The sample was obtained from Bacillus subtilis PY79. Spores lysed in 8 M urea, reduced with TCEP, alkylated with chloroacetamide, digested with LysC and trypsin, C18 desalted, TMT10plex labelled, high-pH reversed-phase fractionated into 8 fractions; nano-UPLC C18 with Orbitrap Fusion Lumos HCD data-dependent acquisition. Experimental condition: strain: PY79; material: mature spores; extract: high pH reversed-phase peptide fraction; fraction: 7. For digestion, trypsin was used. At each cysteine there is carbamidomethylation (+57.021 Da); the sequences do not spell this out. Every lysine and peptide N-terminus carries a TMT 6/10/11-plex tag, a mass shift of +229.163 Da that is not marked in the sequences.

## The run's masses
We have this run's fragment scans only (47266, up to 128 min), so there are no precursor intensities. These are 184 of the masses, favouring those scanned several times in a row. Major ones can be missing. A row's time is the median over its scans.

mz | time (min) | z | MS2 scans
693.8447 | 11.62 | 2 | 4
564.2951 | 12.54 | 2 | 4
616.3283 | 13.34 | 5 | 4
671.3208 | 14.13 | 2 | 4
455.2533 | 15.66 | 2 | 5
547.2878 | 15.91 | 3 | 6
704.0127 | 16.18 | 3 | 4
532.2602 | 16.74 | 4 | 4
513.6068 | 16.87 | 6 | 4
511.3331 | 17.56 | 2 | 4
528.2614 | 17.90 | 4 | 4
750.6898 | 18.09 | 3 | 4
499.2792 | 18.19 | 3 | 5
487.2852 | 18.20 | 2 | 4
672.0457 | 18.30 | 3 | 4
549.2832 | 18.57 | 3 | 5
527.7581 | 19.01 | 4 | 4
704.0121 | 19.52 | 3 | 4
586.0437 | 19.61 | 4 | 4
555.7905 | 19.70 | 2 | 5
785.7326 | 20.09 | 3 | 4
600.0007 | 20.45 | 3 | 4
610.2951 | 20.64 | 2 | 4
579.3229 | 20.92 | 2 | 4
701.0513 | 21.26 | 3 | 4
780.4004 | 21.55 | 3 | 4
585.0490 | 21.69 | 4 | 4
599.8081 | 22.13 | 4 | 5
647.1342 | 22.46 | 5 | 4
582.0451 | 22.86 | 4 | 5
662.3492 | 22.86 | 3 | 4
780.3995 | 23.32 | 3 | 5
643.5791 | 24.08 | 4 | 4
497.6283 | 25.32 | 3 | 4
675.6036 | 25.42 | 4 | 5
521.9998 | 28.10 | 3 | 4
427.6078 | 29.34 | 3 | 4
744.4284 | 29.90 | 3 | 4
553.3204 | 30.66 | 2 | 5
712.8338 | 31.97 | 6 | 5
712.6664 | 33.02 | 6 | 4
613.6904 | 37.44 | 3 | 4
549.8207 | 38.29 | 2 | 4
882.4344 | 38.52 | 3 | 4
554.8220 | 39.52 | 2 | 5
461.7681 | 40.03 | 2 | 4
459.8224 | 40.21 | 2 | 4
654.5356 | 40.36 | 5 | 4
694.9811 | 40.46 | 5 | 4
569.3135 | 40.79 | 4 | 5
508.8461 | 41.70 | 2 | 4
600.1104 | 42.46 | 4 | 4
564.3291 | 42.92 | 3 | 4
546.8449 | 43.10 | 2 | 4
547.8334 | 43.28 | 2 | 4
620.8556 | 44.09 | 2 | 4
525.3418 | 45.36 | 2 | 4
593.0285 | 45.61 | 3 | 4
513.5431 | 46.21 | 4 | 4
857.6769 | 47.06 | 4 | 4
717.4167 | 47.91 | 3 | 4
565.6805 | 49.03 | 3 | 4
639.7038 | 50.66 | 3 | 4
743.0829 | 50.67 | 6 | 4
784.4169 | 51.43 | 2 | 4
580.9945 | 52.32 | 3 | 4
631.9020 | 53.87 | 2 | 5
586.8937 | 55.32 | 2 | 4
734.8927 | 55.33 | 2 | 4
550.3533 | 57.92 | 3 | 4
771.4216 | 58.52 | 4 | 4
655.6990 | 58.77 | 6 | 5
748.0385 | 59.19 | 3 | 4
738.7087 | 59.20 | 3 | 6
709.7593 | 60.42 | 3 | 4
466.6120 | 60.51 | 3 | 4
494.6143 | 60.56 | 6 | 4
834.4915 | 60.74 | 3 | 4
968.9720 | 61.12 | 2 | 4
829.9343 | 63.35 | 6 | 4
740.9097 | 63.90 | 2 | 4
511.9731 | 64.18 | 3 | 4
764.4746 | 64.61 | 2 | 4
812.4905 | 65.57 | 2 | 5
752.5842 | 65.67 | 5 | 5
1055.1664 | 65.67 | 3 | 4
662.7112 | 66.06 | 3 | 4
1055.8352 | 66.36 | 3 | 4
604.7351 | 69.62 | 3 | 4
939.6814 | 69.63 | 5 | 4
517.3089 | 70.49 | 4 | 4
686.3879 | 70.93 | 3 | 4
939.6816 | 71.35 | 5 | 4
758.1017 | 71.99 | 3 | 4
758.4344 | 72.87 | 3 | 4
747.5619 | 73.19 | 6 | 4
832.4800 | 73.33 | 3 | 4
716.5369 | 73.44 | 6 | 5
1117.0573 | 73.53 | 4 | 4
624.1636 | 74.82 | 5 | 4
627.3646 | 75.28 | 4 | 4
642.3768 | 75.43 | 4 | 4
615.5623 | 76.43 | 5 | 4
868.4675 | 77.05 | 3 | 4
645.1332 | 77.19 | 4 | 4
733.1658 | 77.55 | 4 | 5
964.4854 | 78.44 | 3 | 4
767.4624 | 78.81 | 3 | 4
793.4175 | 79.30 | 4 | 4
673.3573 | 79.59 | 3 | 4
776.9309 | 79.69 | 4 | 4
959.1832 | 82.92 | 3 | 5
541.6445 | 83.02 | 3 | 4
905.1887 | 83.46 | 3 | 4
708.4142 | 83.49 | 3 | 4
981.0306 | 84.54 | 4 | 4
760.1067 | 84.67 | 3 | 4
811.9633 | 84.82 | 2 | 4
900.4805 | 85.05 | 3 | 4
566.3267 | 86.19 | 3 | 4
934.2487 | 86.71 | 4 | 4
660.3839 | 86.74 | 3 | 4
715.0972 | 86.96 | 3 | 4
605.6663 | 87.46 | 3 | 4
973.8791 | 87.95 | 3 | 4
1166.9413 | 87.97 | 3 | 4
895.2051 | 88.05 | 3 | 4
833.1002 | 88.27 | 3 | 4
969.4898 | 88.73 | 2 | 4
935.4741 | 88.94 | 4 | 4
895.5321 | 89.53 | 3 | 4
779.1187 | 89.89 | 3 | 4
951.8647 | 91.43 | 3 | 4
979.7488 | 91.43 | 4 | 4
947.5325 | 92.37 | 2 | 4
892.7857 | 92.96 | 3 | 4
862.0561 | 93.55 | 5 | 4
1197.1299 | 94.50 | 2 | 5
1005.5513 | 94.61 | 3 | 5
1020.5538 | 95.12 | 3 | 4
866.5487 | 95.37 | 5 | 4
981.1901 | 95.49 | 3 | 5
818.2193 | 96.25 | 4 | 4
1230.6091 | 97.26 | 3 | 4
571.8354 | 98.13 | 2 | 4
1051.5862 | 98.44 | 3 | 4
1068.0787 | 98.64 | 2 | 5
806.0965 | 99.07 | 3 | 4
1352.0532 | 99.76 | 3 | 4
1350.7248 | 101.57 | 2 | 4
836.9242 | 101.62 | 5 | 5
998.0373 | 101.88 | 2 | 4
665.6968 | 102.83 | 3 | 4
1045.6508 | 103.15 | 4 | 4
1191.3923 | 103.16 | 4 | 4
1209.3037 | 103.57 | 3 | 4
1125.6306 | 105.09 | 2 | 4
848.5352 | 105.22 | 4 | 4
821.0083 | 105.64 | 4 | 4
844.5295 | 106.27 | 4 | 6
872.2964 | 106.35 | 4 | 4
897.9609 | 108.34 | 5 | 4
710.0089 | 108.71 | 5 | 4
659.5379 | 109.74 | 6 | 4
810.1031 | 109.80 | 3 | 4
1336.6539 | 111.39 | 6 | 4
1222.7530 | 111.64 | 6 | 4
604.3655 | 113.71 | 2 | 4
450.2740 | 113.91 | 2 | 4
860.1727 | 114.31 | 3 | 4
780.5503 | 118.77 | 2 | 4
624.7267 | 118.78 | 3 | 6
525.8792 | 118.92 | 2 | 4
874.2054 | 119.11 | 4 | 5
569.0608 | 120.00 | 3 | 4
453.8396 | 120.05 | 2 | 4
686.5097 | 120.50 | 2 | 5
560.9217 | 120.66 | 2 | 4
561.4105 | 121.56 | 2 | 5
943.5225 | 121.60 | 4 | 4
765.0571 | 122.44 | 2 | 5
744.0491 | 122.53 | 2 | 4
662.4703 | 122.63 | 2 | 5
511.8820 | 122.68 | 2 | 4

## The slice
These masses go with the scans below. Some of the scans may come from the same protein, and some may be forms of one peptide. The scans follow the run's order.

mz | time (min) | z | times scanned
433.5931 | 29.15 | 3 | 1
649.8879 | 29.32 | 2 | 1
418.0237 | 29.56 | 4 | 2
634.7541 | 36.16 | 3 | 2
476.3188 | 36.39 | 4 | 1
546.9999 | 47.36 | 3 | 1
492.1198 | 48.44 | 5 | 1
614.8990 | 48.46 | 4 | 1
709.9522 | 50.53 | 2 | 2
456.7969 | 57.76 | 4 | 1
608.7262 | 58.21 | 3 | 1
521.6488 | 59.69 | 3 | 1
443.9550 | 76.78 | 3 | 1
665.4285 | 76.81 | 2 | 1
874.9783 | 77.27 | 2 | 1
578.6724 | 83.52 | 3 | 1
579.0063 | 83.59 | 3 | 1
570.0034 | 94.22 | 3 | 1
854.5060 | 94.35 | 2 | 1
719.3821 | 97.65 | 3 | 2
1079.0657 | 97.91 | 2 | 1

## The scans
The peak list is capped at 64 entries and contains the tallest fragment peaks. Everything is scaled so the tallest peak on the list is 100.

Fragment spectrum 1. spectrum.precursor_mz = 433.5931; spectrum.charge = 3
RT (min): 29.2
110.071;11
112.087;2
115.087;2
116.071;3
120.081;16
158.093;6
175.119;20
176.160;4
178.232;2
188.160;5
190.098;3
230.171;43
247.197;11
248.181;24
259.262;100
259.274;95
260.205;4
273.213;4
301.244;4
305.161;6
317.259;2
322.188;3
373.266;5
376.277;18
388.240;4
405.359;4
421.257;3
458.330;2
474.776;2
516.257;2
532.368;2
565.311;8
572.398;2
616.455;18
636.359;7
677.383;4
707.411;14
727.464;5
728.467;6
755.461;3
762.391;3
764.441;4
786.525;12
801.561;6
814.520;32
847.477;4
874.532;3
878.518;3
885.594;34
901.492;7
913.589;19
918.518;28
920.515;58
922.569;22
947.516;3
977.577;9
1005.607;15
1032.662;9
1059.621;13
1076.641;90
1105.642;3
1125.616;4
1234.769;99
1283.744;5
Leading candidate: M(ox)KGSVFR - highly likely, 90%
From: Branched-chain amino acid permease BcaP (bcaP, O07576)
Labelled peaks: 112.087 [imm. R-NH3], 120.081 [imm. F], 158.093 [y1-NH3], 175.119 [y1], 230.171 [intact tag], 305.161 [y2-NH3], 322.188 [y2], 421.257 [y3], 565.311 [y5], 814.520 [b4-CH4SO], 878.518 [b4], 913.589 [b5-CH4SO], 922.569 [y6]

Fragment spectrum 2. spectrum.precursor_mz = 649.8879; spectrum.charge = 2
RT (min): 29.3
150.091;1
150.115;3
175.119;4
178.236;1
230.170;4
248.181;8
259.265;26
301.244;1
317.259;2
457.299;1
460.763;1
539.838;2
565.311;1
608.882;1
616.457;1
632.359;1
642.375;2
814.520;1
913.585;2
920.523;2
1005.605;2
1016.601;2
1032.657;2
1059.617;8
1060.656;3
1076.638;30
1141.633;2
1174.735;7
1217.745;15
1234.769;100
Leading candidate: M(ox)KGSVFR - highly likely, 90%
From: Branched-chain amino acid permease BcaP (bcaP, O07576)
Labelled peaks: 175.119 [y1], 230.170 [intact tag], 565.311 [y5], 814.520 [b4-CH4SO], 913.585 [b5-CH4SO], 1060.656 [b6-CH4SO]

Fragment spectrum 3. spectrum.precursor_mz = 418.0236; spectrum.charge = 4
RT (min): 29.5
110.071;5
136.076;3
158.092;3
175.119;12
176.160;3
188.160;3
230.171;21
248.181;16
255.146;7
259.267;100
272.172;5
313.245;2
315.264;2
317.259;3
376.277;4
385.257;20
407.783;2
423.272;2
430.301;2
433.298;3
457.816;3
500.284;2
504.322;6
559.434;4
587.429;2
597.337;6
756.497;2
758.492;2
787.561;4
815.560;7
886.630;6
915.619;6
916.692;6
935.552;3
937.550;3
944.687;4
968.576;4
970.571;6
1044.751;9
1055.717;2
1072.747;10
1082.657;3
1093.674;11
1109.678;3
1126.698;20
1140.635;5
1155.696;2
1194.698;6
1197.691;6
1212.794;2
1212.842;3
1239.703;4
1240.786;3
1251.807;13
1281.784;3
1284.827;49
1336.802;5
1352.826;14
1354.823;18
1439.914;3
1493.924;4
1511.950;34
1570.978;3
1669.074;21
Leading candidate: KKQPDLPR - almost certain, 99%
From: Branched-chain amino acid permease BcaP (bcaP, O07576)
Labelled peaks: 158.092 [y1-NH3], 175.119 [y1], 230.171 [intact tag], 255.146 [y2-NH3], 272.172 [y2], 385.257 [y3], 500.284 [y4], 559.434 [a1], 587.429 [b1], 597.337 [y5], 916.692 [a2], 944.687 [b2], 1044.751 [a3], 1055.717 [b3-NH3], 1072.747 [b3], 1082.657 [y7], 1284.827 [b5], 1669.074 [precursor]

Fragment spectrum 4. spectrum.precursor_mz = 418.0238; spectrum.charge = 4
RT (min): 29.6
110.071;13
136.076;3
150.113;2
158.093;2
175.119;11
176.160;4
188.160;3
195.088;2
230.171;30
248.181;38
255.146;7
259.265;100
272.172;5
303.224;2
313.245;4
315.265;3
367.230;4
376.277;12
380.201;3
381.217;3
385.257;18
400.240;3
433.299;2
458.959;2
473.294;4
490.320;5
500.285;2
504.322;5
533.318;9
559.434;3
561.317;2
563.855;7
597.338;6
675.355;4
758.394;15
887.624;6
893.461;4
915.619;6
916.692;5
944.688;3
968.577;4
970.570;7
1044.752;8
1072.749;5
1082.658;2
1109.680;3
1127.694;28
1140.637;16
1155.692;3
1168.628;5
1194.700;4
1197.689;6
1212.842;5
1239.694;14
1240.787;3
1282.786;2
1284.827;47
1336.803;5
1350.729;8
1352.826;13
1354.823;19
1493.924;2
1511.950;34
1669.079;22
Same precursor as scan 3 and at about the same time. Recurring here: that scan's b3, b5, y1, y2, y3, y4, y5 and y7.
Leading candidate: KKQPDLPR - almost certain, 99%
From: Branched-chain amino acid permease BcaP (bcaP, O07576)
Labelled peaks: 158.093 [y1-NH3], 175.119 [y1], 230.171 [intact tag], 255.146 [y2-NH3], 272.172 [y2], 385.257 [y3], 500.285 [y4], 533.318 [y7-NH3(2+)], 559.434 [a1], 597.338 [y5], 916.692 [a2], 944.688 [b2], 1044.752 [a3], 1072.749 [b3], 1082.658 [y7], 1284.827 [b5], 1669.079 [precursor]

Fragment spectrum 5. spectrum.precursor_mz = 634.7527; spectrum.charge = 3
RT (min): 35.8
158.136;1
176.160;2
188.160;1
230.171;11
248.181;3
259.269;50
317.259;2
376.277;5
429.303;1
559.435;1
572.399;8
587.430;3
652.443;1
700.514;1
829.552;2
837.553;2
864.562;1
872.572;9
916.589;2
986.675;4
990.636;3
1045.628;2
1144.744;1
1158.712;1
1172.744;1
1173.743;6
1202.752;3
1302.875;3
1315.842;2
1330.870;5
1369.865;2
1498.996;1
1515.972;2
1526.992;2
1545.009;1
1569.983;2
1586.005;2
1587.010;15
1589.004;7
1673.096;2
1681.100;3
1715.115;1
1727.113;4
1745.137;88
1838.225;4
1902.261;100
Leading candidate: KISEGKPVK - highly likely, 90%
From: Alkaline phosphatase 4 (phoA, P19406)
Labelled peaks: 230.171 [intact tag], 376.277 [y1], 559.435 [a1], 572.399 [y3], 587.430 [b1], 700.514 [b2], 916.589 [b4], 986.675 [y5], 1202.752 [y7], 1302.875 [a6], 1315.842 [y8], 1330.870 [b6], 1498.996 [a8], 1526.992 [b8], 1902.261 [precursor]

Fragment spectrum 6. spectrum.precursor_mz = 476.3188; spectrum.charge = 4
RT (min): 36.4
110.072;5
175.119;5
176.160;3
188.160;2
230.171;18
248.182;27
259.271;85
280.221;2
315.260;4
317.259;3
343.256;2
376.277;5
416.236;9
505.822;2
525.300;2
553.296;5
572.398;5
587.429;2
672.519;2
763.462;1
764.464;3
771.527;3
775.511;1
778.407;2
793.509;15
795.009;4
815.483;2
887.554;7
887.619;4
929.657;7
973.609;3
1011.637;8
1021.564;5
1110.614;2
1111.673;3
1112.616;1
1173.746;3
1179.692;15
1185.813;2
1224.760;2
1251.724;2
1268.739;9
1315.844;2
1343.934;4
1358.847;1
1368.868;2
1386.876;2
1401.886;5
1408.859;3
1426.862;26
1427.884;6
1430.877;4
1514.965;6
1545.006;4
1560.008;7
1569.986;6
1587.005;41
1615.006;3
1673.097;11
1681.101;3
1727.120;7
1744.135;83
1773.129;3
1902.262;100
The same neutral mass as scan 5, in a different charge state. Shared peaks include scan 5's b1, y1, y3 and y8.
Leading candidate: KISEGKPVK - highly likely, 90%
From: Alkaline phosphatase 4 (phoA, P19406)
Labelled peaks: 230.171 [intact tag], 376.277 [y1], 572.398 [y3], 587.429 [b1], 672.519 [a2], 929.657 [y4], 973.609 [b5], 1315.844 [y8], 1902.262 [precursor]

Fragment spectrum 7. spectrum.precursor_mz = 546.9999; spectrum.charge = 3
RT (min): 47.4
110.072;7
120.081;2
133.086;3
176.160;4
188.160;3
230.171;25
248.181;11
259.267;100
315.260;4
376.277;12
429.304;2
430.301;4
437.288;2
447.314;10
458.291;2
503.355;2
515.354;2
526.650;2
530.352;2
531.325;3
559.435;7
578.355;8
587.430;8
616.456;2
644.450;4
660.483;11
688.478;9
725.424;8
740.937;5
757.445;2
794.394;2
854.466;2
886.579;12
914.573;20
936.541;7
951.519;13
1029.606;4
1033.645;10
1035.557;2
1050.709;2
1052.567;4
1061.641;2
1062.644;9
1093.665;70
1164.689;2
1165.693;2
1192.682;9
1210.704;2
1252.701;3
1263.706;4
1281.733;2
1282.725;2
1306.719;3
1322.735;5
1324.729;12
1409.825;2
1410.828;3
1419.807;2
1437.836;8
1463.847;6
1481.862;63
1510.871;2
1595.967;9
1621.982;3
Leading candidate: KTPEFMAK - almost certain, 99%
From: Alkaline phosphatase 4 (phoA, P19406)
Labelled peaks: 120.081 [imm. F], 230.171 [intact tag], 376.277 [y1], 429.304 [y2-H2O], 447.314 [y2], 531.325 [b5(2+)], 559.435 [a1], 578.355 [y3], 587.430 [b1], 660.483 [a2], 688.478 [b2], 725.424 [y4], 854.466 [y5], 886.579 [a4], 914.573 [b4], 951.519 [y6], 1033.645 [a5], 1052.567 [y7], 1061.641 [b5], 1164.689 [a6], 1165.693 [a6 iso1], 1192.682 [b6]

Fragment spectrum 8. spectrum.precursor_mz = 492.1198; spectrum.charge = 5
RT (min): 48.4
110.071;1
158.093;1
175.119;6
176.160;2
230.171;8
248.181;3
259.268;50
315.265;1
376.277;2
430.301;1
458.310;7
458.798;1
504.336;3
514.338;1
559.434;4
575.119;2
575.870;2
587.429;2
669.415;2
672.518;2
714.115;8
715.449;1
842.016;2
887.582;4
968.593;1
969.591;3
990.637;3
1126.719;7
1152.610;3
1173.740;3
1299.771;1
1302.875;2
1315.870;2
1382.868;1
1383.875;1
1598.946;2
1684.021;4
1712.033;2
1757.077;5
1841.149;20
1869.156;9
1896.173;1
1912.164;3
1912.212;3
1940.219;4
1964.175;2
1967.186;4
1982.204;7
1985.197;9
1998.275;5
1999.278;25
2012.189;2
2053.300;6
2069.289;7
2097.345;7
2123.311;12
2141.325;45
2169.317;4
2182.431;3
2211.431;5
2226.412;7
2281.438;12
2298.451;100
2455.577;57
Compared with scan 5, this peptide measures about 554.33 Da heavier. Recurring here: that scan's b1. Moved by the same mass: scan 5's y3 to 1126.719 (y8 here), y7 to 1757.077 (y12 here).
Leading candidate: KISEGKPVKDVLAR - highly likely, 90%
From: Alkaline phosphatase 4 (phoA, P19406)
Labelled peaks: 158.093 [y1-NH3], 175.119 [y1], 230.171 [intact tag], 458.310 [y4], 458.798 [b4(2+)], 514.338 [y10(3+)], 559.434 [a1], 587.429 [b1], 672.518 [a2], 1126.719 [y8], 1757.077 [y12], 1999.278 [b10], 2211.431 [b12]

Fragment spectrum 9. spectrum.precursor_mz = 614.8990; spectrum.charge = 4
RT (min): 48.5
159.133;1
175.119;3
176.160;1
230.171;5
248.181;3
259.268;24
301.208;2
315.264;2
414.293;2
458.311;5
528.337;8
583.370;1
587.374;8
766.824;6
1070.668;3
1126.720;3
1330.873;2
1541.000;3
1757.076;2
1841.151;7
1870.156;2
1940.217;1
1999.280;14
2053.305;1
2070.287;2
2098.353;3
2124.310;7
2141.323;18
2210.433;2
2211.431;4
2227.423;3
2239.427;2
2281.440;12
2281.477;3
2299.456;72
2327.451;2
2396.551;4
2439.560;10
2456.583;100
The same neutral mass as scan 8, in a different charge state and at about the same time. Recurring here: that scan's b10, b12, y1, y4, y8 and y12.
Leading candidate: KISEGKPVKDVLAR - highly likely, 90%
From: Alkaline phosphatase 4 (phoA, P19406)
Labelled peaks: 175.119 [y1], 230.171 [intact tag], 458.311 [y4], 1126.720 [y8], 1330.873 [b6], 1541.000 [y10], 1757.076 [y12], 1870.156 [y13], 1999.280 [b10], 2098.353 [b11], 2211.431 [b12], 2456.583 [precursor]

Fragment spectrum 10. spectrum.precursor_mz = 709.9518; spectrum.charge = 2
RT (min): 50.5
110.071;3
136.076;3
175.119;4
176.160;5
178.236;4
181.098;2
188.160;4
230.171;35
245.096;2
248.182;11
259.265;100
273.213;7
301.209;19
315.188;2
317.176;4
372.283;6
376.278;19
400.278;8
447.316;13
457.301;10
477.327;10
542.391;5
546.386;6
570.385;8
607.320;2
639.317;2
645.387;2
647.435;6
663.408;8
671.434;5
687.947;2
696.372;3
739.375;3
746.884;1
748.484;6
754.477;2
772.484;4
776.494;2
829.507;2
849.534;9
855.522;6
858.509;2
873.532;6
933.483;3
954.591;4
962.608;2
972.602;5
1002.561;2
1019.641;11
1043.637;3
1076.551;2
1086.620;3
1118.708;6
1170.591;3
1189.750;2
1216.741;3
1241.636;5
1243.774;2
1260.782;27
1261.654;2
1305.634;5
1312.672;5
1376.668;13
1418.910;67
Leading candidate: AVGLTTTVAK - almost certain, 99%
From: Putative TrmH family tRNA/rRNA methyltransferase YacO (yacO, Q06753)
Labelled peaks: 230.171 [intact tag], 273.213 [a1], 301.209 [b1], 372.283 [a2], 376.278 [y1], 400.278 [b2], 447.316 [y2], 457.301 [b3], 542.391 [a4], 546.386 [y3], 570.385 [b4], 647.435 [y4], 671.434 [b5], 748.484 [y5], 754.477 [b6-H2O], 772.484 [b6], 849.534 [y6], 855.522 [b7-H2O], 873.532 [b7], 954.591 [b8-H2O], 962.608 [y7], 972.602 [b8], 1019.641 [y8], 1043.637 [b9], 1118.708 [y9], 1418.910 [precursor]

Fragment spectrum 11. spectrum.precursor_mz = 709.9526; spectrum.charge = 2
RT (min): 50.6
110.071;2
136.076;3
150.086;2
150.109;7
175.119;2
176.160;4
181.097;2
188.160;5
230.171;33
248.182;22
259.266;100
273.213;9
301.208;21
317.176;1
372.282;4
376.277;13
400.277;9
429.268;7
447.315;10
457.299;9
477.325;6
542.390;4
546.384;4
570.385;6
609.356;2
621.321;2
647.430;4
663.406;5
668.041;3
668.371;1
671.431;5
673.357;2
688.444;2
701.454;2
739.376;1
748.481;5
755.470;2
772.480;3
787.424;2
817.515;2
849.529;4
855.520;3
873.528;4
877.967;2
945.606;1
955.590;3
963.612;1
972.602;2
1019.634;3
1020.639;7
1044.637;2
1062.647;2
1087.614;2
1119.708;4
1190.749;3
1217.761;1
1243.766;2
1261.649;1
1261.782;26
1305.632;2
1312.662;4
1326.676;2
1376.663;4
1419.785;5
Same precursor as scan 10 and at about the same time. The peaks in common include that scan's b8, y1, y2, y3, y4, y5, y6 and y8.
Leading candidate: AVGLTTTVAK - almost certain, 99%
From: Putative TrmH family tRNA/rRNA methyltransferase YacO (yacO, Q06753)
Labelled peaks: 230.171 [intact tag], 273.213 [a1], 301.208 [b1], 372.282 [a2], 376.277 [y1], 400.277 [b2], 447.315 [y2], 457.299 [b3], 542.390 [a4], 546.384 [y3], 570.385 [b4], 647.430 [y4], 671.431 [b5], 748.481 [y5], 772.480 [b6], 849.529 [y6], 855.520 [b7-H2O], 873.528 [b7], 972.602 [b8], 1019.634 [y8]

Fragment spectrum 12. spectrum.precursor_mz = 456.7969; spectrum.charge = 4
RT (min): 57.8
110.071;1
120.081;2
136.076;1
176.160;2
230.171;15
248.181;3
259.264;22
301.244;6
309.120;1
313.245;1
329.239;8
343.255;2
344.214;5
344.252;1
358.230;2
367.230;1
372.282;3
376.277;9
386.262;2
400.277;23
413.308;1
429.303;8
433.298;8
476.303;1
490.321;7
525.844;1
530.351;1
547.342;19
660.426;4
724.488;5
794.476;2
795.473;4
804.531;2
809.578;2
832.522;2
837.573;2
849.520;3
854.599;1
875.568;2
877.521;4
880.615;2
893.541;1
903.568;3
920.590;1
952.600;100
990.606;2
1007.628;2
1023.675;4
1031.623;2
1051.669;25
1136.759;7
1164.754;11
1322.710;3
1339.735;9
Leading candidate: HKIDVLLGGGK - almost certain, 99%
From: Alkaline phosphatase 4 (phoA, P19406) (or a close relative)
Labelled peaks: 110.071 [imm. H], 230.171 [intact tag], 367.230 [b1], 376.277 [y1], 433.298 [y2], 490.321 [y3], 547.342 [y4], 660.426 [y5], 724.488 [b2], 809.578 [a3], 837.573 [b3], 952.600 [b4], 1023.675 [a5], 1051.669 [b5], 1136.759 [a6], 1164.754 [b6]

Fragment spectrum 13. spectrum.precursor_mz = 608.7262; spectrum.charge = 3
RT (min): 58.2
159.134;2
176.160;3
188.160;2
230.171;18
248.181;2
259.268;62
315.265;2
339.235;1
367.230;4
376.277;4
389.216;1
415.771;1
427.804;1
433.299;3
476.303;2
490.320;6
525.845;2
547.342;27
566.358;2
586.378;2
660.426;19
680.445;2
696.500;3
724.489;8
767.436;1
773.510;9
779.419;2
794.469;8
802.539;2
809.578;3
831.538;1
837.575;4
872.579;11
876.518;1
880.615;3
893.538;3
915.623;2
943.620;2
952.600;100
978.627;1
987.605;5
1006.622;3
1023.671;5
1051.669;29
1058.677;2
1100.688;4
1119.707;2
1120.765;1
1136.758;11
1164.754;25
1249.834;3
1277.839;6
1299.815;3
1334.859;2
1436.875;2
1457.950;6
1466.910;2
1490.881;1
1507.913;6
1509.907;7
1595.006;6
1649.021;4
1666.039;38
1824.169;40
The same neutral mass as scan 12, in a different charge state and at about the same time. Recurring here: scan 12's b4, b5, b6, y1, y2, y3, y4 and y5.
Leading candidate: HKIDVLLGGGK - almost certain, 99%
From: Alkaline phosphatase 4 (phoA, P19406) (or a close relative)
Labelled peaks: 230.171 [intact tag], 339.235 [a1], 367.230 [b1], 376.277 [y1], 433.299 [y2], 490.320 [y3], 547.342 [y4], 586.378 [internal-KID], 660.426 [y5], 696.500 [a2], 724.489 [b2], 773.510 [y6], 809.578 [a3], 837.575 [b3], 872.579 [y7], 952.600 [b4], 987.605 [y8], 1023.671 [a5], 1051.669 [b5], 1100.688 [y9], 1136.758 [a6], 1164.754 [b6], 1277.839 [b7], 1334.859 [b8], 1457.950 [y10], 1824.169 [precursor]

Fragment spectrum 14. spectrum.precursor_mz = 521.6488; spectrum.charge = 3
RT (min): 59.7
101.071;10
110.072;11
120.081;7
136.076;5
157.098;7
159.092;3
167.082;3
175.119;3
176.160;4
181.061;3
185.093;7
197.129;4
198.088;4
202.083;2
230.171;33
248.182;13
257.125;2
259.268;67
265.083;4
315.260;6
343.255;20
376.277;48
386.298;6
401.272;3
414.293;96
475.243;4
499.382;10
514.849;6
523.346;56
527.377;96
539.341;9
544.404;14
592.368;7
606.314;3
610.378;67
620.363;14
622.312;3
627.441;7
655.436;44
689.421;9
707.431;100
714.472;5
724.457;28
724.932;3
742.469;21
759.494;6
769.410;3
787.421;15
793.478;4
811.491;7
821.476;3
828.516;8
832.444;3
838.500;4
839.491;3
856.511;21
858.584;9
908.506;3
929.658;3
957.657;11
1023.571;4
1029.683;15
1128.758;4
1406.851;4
Leading candidate: LAIQSNPSFK - almost certain, 99%
From: Nicotinate-nucleotide adenylyltransferase (nadD, P54455)
Labelled peaks: 101.071 [imm. Q], 120.081 [imm. F], 157.098 [internal-PS-CO], 167.082 [internal-PS-H2O], 185.093 [internal-PS], 202.083 [internal-SN], 230.171 [intact tag], 315.260 [a1], 343.255 [b1], 376.277 [y1], 386.298 [a2], 414.293 [b2], 499.382 [a3], 523.346 [y2], 527.377 [b3], 592.368 [y3-H2O], 610.378 [y3], 627.441 [a4], 655.436 [b4], 689.421 [y4-H2O], 707.431 [y4], 714.472 [a5], 724.457 [b5-H2O], 742.469 [b5], 821.476 [y5], 828.516 [a6], 838.500 [b6-H2O], 839.491 [b6-NH3], 856.511 [b6], 908.506 [y6], 1023.571 [b8-NH3]

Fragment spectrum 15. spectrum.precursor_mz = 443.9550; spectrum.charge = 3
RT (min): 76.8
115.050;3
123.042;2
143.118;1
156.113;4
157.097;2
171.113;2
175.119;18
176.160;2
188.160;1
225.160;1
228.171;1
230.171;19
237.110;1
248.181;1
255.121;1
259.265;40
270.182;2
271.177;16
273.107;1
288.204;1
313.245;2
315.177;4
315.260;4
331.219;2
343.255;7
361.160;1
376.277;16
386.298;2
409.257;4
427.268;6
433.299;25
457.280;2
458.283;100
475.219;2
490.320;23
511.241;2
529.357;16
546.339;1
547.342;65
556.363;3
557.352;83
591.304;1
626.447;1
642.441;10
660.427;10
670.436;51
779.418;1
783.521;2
Relative to scan 13, the neutral mass is about 494.31 Da lighter. The peaks in common include scan 13's y1, y2, y3, y4 and y5. Shifted by that mass: that scan's b3 to 343.255 (b1 here), b4 to 458.283 (b2 here), b5 to 557.352 (b3 here), b6 to 670.436 (b4 here), b7 to 783.521 (b5 here).
Leading candidate: IDVLLGGGK - almost certain, 99%
From: Alkaline phosphatase 4 (phoA, P19406) (or a close relative)
Labelled peaks: 115.050 [internal-GG], 143.118 [internal-LG-CO], 171.113 [internal-LG], 230.171 [intact tag], 315.260 [a1], 343.255 [b1], 376.277 [y1], 433.299 [y2], 458.283 [b2], 490.320 [y3], 529.357 [a3], 547.342 [y4], 557.352 [b3], 642.441 [a4], 660.427 [y5], 670.436 [b4], 783.521 [b5]

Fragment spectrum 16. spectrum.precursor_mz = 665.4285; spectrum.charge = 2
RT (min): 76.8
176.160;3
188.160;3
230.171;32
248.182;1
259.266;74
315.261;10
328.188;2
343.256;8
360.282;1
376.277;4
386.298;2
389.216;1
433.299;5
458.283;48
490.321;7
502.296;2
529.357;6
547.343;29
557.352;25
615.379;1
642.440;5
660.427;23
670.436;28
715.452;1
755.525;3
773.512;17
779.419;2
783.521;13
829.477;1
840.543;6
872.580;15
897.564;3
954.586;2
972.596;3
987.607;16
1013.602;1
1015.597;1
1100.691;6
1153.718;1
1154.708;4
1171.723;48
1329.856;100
The same neutral mass as scan 15, at another charge and at about the same time. Shared peaks include that scan's b3, b4, b5, y1, y2, y3, y4 and y5.
Leading candidate: IDVLLGGGK - almost certain, 99%
From: Alkaline phosphatase 4 (phoA, P19406) (or a close relative)
Labelled peaks: 230.171 [intact tag], 315.261 [a1], 328.188 [internal-DVL], 343.256 [b1], 376.277 [y1], 433.299 [y2], 458.283 [b2], 490.321 [y3], 529.357 [a3], 547.343 [y4], 557.352 [b3], 642.440 [a4], 660.427 [y5], 670.436 [b4], 755.525 [a5], 773.512 [y6], 783.521 [b5], 840.543 [b6], 872.580 [y7], 897.564 [b7], 954.586 [b8], 987.607 [y8], 1329.856 [precursor]

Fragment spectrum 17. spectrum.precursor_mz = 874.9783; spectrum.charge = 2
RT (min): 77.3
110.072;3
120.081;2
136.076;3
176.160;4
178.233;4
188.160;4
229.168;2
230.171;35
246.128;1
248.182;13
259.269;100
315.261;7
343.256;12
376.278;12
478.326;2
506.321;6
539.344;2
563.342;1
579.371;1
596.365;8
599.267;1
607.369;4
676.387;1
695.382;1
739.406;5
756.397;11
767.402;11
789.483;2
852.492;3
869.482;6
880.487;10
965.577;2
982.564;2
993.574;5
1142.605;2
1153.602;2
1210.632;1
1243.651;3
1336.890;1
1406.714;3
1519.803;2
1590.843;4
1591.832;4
Leading candidate: LYTCLICGYK - almost certain, 99%
From: Uncharacterized protein YozI (yozI, O31838)
Labelled peaks: 136.076 [imm. Y], 230.171 [intact tag], 315.261 [a1], 343.256 [b1], 376.278 [y1], 478.326 [a2], 506.321 [b2], 539.344 [y2], 579.371 [a3], 596.365 [y3], 607.369 [b3], 739.406 [a4], 756.397 [y4], 767.402 [b4], 852.492 [a5], 869.482 [y5], 880.487 [b5], 965.577 [a6], 982.564 [y6], 993.574 [b6], 1142.605 [y7], 1153.602 [b7], 1210.632 [b8], 1243.651 [y8], 1406.714 [y9]

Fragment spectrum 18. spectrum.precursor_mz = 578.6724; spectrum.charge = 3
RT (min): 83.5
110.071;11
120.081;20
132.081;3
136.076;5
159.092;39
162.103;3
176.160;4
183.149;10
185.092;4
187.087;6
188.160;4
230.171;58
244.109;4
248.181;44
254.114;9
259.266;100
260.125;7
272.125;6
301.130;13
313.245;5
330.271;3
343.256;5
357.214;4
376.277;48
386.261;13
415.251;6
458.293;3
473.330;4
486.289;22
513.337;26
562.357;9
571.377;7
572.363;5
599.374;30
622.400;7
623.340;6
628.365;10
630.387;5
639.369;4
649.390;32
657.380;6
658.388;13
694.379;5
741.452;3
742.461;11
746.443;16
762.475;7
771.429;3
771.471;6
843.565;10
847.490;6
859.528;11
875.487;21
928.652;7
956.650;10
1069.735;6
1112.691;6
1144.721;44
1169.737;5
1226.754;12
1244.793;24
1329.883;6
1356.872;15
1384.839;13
Leading candidate: GQAIFEPISWK - almost certain, 99%
From: Probable oxidoreductase YoaE (yoaE, C0SP82)
Labelled peaks: 120.081 [imm. F], 159.092 [imm. W], 230.171 [intact tag], 376.277 [y1], 415.251 [b2], 458.293 [a3], 486.289 [b3], 562.357 [y2], 571.377 [a4], 599.374 [b4], 649.390 [y3], 746.443 [b5], 762.475 [y4], 847.490 [a6], 859.528 [y5], 875.487 [b6]

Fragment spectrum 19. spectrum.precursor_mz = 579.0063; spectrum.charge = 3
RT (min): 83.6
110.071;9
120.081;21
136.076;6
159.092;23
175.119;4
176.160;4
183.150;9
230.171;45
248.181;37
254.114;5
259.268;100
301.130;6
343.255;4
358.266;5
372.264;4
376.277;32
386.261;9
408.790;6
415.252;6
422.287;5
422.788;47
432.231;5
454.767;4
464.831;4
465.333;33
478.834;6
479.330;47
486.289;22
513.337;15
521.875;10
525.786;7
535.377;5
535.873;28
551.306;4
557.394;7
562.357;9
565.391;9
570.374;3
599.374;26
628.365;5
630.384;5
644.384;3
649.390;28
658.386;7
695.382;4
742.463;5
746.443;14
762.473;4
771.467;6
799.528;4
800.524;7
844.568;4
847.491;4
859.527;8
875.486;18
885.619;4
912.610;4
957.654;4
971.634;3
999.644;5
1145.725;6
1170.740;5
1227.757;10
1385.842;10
Leading candidate: GQAIFEPISWK with an M+1 precursor - almost certain, 99%
From: Probable oxidoreductase YoaE (yoaE, C0SP82)
Labelled peaks: 120.081 [imm. F], 159.092 [imm. W], 230.171 [intact tag], 358.266 [y1-H2O], 376.277 [y1], 415.252 [b2], 486.289 [b3], 562.357 [y2], 599.374 [b4], 649.390 [y3], 746.443 [b5], 762.473 [y4], 847.491 [a6], 859.527 [y5], 875.486 [b6]

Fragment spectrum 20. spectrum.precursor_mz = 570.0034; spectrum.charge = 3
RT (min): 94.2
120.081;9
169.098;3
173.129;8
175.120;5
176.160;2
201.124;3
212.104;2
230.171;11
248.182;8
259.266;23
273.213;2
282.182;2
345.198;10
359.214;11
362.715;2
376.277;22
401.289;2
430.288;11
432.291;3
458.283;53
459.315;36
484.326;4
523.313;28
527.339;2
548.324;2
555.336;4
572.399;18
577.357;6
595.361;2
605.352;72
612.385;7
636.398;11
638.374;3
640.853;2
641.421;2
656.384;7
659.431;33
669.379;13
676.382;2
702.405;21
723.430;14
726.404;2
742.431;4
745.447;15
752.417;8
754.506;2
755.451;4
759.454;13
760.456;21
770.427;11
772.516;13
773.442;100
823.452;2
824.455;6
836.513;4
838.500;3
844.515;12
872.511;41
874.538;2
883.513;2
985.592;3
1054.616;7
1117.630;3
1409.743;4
Leading candidate: DIFPAVLSLM(ox)K - highly likely, 90%
From: (R,R)-butanediol dehydrogenase (bdhA, O34788)
Labelled peaks: 120.081 [imm. F], 169.098 [internal-PA], 173.129 [internal-LS-CO], 201.124 [internal-LS], 230.171 [intact tag], 345.198 [b1], 376.277 [y1], 430.288 [a2], 458.283 [b2], 459.315 [y2-CH4SO], 523.313 [y2], 572.399 [y3-CH4SO], 577.357 [a3], 605.352 [b3], 636.398 [y3], 659.431 [y4-CH4SO], 702.405 [b4], 723.430 [y4], 745.447 [a5], 772.516 [y5-CH4SO], 773.442 [b5], 836.513 [y5], 844.515 [a6], 872.511 [b6], 985.592 [b7], 1054.616 [b8-H2O]
Probable co-eluting peptide: EVPNTLFQM(ox)LLR, 3+, precursor 569.32. Ions: 175.120 [y1], 401.289 [y3], 548.324 [y4], 555.336 [b3], 669.379 [b4], 676.382 [y5], 770.427 [b5], 823.452 [y6], 883.513 [b6]

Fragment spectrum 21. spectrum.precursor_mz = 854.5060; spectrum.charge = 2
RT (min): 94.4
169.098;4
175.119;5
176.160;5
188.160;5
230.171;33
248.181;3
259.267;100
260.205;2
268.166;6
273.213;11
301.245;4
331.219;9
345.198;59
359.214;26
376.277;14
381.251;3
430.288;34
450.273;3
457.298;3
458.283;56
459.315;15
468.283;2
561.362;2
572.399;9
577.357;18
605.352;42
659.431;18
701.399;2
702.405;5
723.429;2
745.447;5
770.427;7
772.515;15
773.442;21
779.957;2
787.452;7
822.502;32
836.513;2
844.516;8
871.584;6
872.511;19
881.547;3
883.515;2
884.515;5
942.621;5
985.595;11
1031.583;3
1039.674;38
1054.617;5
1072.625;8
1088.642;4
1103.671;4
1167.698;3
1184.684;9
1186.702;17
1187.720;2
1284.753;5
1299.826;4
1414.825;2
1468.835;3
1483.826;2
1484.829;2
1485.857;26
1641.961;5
The same neutral mass as scan 20, in a different charge state and at about the same time. Shared peaks include scan 20's b3, b4, b5, b6, b7, y1, y4 and y5.
Leading candidate: DIFPAVLSLM(ox)K - almost certain, 99%
From: (R,R)-butanediol dehydrogenase (bdhA, O34788)
Labelled peaks: 230.171 [intact tag], 268.166 [internal-PAV], 345.198 [b1], 376.277 [y1], 381.251 [internal-PAVL], 430.288 [a2], 458.283 [b2], 459.315 [y2-CH4SO], 468.283 [internal-PAVLS], 572.399 [y3-CH4SO], 577.357 [a3], 605.352 [b3], 659.431 [y4-CH4SO], 702.405 [b4], 723.429 [y4], 745.447 [a5], 772.515 [y5-CH4SO], 773.442 [b5], 836.513 [y5], 844.516 [a6], 871.584 [y6-CH4SO], 872.511 [b6], 942.621 [y7-CH4SO], 985.595 [b7], 1039.674 [y8-CH4SO], 1054.617 [b8-H2O], 1072.625 [b8], 1103.671 [y8], 1167.698 [b9-H2O], 1299.826 [y10-CH4SO]

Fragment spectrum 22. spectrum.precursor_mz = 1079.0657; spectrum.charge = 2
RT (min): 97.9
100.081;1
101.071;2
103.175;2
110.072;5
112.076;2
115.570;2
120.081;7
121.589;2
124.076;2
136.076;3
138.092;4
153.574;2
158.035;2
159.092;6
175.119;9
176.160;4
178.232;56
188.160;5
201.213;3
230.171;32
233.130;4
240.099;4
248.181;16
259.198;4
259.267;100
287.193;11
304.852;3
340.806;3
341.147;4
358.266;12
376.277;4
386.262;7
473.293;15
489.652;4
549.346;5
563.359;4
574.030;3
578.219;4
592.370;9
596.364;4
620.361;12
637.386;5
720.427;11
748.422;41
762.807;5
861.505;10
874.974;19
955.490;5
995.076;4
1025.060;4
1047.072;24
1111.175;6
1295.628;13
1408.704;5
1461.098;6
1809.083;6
Leading candidate: GVSFQIPNEYGNFLWR with an M+1 precursor - almost certain, 99%
From: Uncharacterized protein YncE (yncE, P94495)
Labelled peaks: 101.071 [imm. Q], 120.081 [imm. F], 136.076 [imm. Y], 159.092 [imm. W], 175.119 [y1], 230.171 [intact tag], 259.198 [a1], 287.193 [b1], 341.147 [internal-PNE], 358.266 [a2], 386.262 [b2], 473.293 [b3], 592.370 [a4], 620.361 [b4], 720.427 [a5], 748.422 [b5], 861.505 [b6], 955.490 [y7], 1295.628 [y10], 1408.704 [y11]

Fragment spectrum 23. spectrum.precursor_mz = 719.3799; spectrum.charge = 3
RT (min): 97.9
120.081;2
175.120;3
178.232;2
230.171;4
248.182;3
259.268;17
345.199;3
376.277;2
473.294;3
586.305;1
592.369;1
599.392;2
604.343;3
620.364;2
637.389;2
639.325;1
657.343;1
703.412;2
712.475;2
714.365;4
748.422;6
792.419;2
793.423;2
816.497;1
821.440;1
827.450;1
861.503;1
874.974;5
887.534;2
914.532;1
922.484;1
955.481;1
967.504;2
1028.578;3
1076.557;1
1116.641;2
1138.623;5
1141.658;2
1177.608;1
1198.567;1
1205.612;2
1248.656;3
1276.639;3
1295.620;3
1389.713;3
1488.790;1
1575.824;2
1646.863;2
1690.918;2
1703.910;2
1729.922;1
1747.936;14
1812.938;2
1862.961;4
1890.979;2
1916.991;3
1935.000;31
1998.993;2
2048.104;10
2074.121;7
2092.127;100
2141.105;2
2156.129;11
Leading candidate: GVSFQIPNEYGNFLWR - highly likely, 90%
From: Uncharacterized protein YncE (yncE, P94495)
Labelled peaks: 120.081 [imm. F], 175.120 [y1], 230.171 [intact tag], 473.294 [b3], 592.369 [a4], 620.364 [b4], 748.422 [b5], 792.419 [y6], 861.503 [b6], 955.481 [y7], 1198.567 [y9], 1295.620 [y10], 2156.129 [precursor]

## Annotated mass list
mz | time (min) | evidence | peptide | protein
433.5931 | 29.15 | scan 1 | M(ox)KGSVFR | bcaP
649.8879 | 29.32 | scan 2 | M(ox)KGSVFR | bcaP
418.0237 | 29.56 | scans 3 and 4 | KKQPDLPR | bcaP
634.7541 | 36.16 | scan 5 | KISEGKPVK | phoA
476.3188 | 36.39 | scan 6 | KISEGKPVK | phoA
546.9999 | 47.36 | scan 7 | KTPEFMAK | phoA
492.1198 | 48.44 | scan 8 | KISEGKPVKDVLAR | phoA
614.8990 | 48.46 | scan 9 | KISEGKPVKDVLAR | phoA
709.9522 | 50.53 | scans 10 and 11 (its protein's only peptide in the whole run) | AVGLTTTVAK | yacO (rests on one peptide)
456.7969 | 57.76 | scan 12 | HKIDVLLGGGK | phoA (or a close relative)
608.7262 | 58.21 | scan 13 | HKIDVLLGGGK | phoA (or a close relative)
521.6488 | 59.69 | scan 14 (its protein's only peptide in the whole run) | LAIQSNPSFK | nadD (rests on one peptide)
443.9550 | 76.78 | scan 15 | IDVLLGGGK | phoA (or a close relative)
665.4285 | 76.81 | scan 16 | IDVLLGGGK | phoA (or a close relative)
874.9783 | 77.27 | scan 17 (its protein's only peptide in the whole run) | LYTCLICGYK | yozI (rests on one peptide)
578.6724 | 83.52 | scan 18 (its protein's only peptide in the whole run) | GQAIFEPISWK | yoaE (rests on one peptide)
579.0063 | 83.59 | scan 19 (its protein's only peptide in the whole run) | GQAIFEPISWK with an M+1 precursor | yoaE (rests on one peptide)
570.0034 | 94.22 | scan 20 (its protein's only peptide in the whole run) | DIFPAVLSLM(ox)K | bdhA (rests on one peptide)
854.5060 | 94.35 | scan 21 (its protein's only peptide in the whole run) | DIFPAVLSLM(ox)K | bdhA (rests on one peptide)
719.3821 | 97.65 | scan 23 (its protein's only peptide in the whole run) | GVSFQIPNEYGNFLWR | yncE (rests on one peptide)
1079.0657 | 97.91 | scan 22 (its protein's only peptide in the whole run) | GVSFQIPNEYGNFLWR with an M+1 precursor | yncE (rests on one peptide)

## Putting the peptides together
- Scans 1, 2, 3 and 4: 2 peptides of Branched-chain amino acid permease BcaP (bcaP, O07576). These scans cover residues 1-7 and 402-409 of its 465 residues.
- Scans 5, 6, 7, 8, 9, 12, 13, 15 and 16: 5 peptides of Alkaline phosphatase 4 (phoA, P19406). These scans cover residues 191-201 and 355-376 of its 461 residues. 2 of the peptides could also come from a close relative.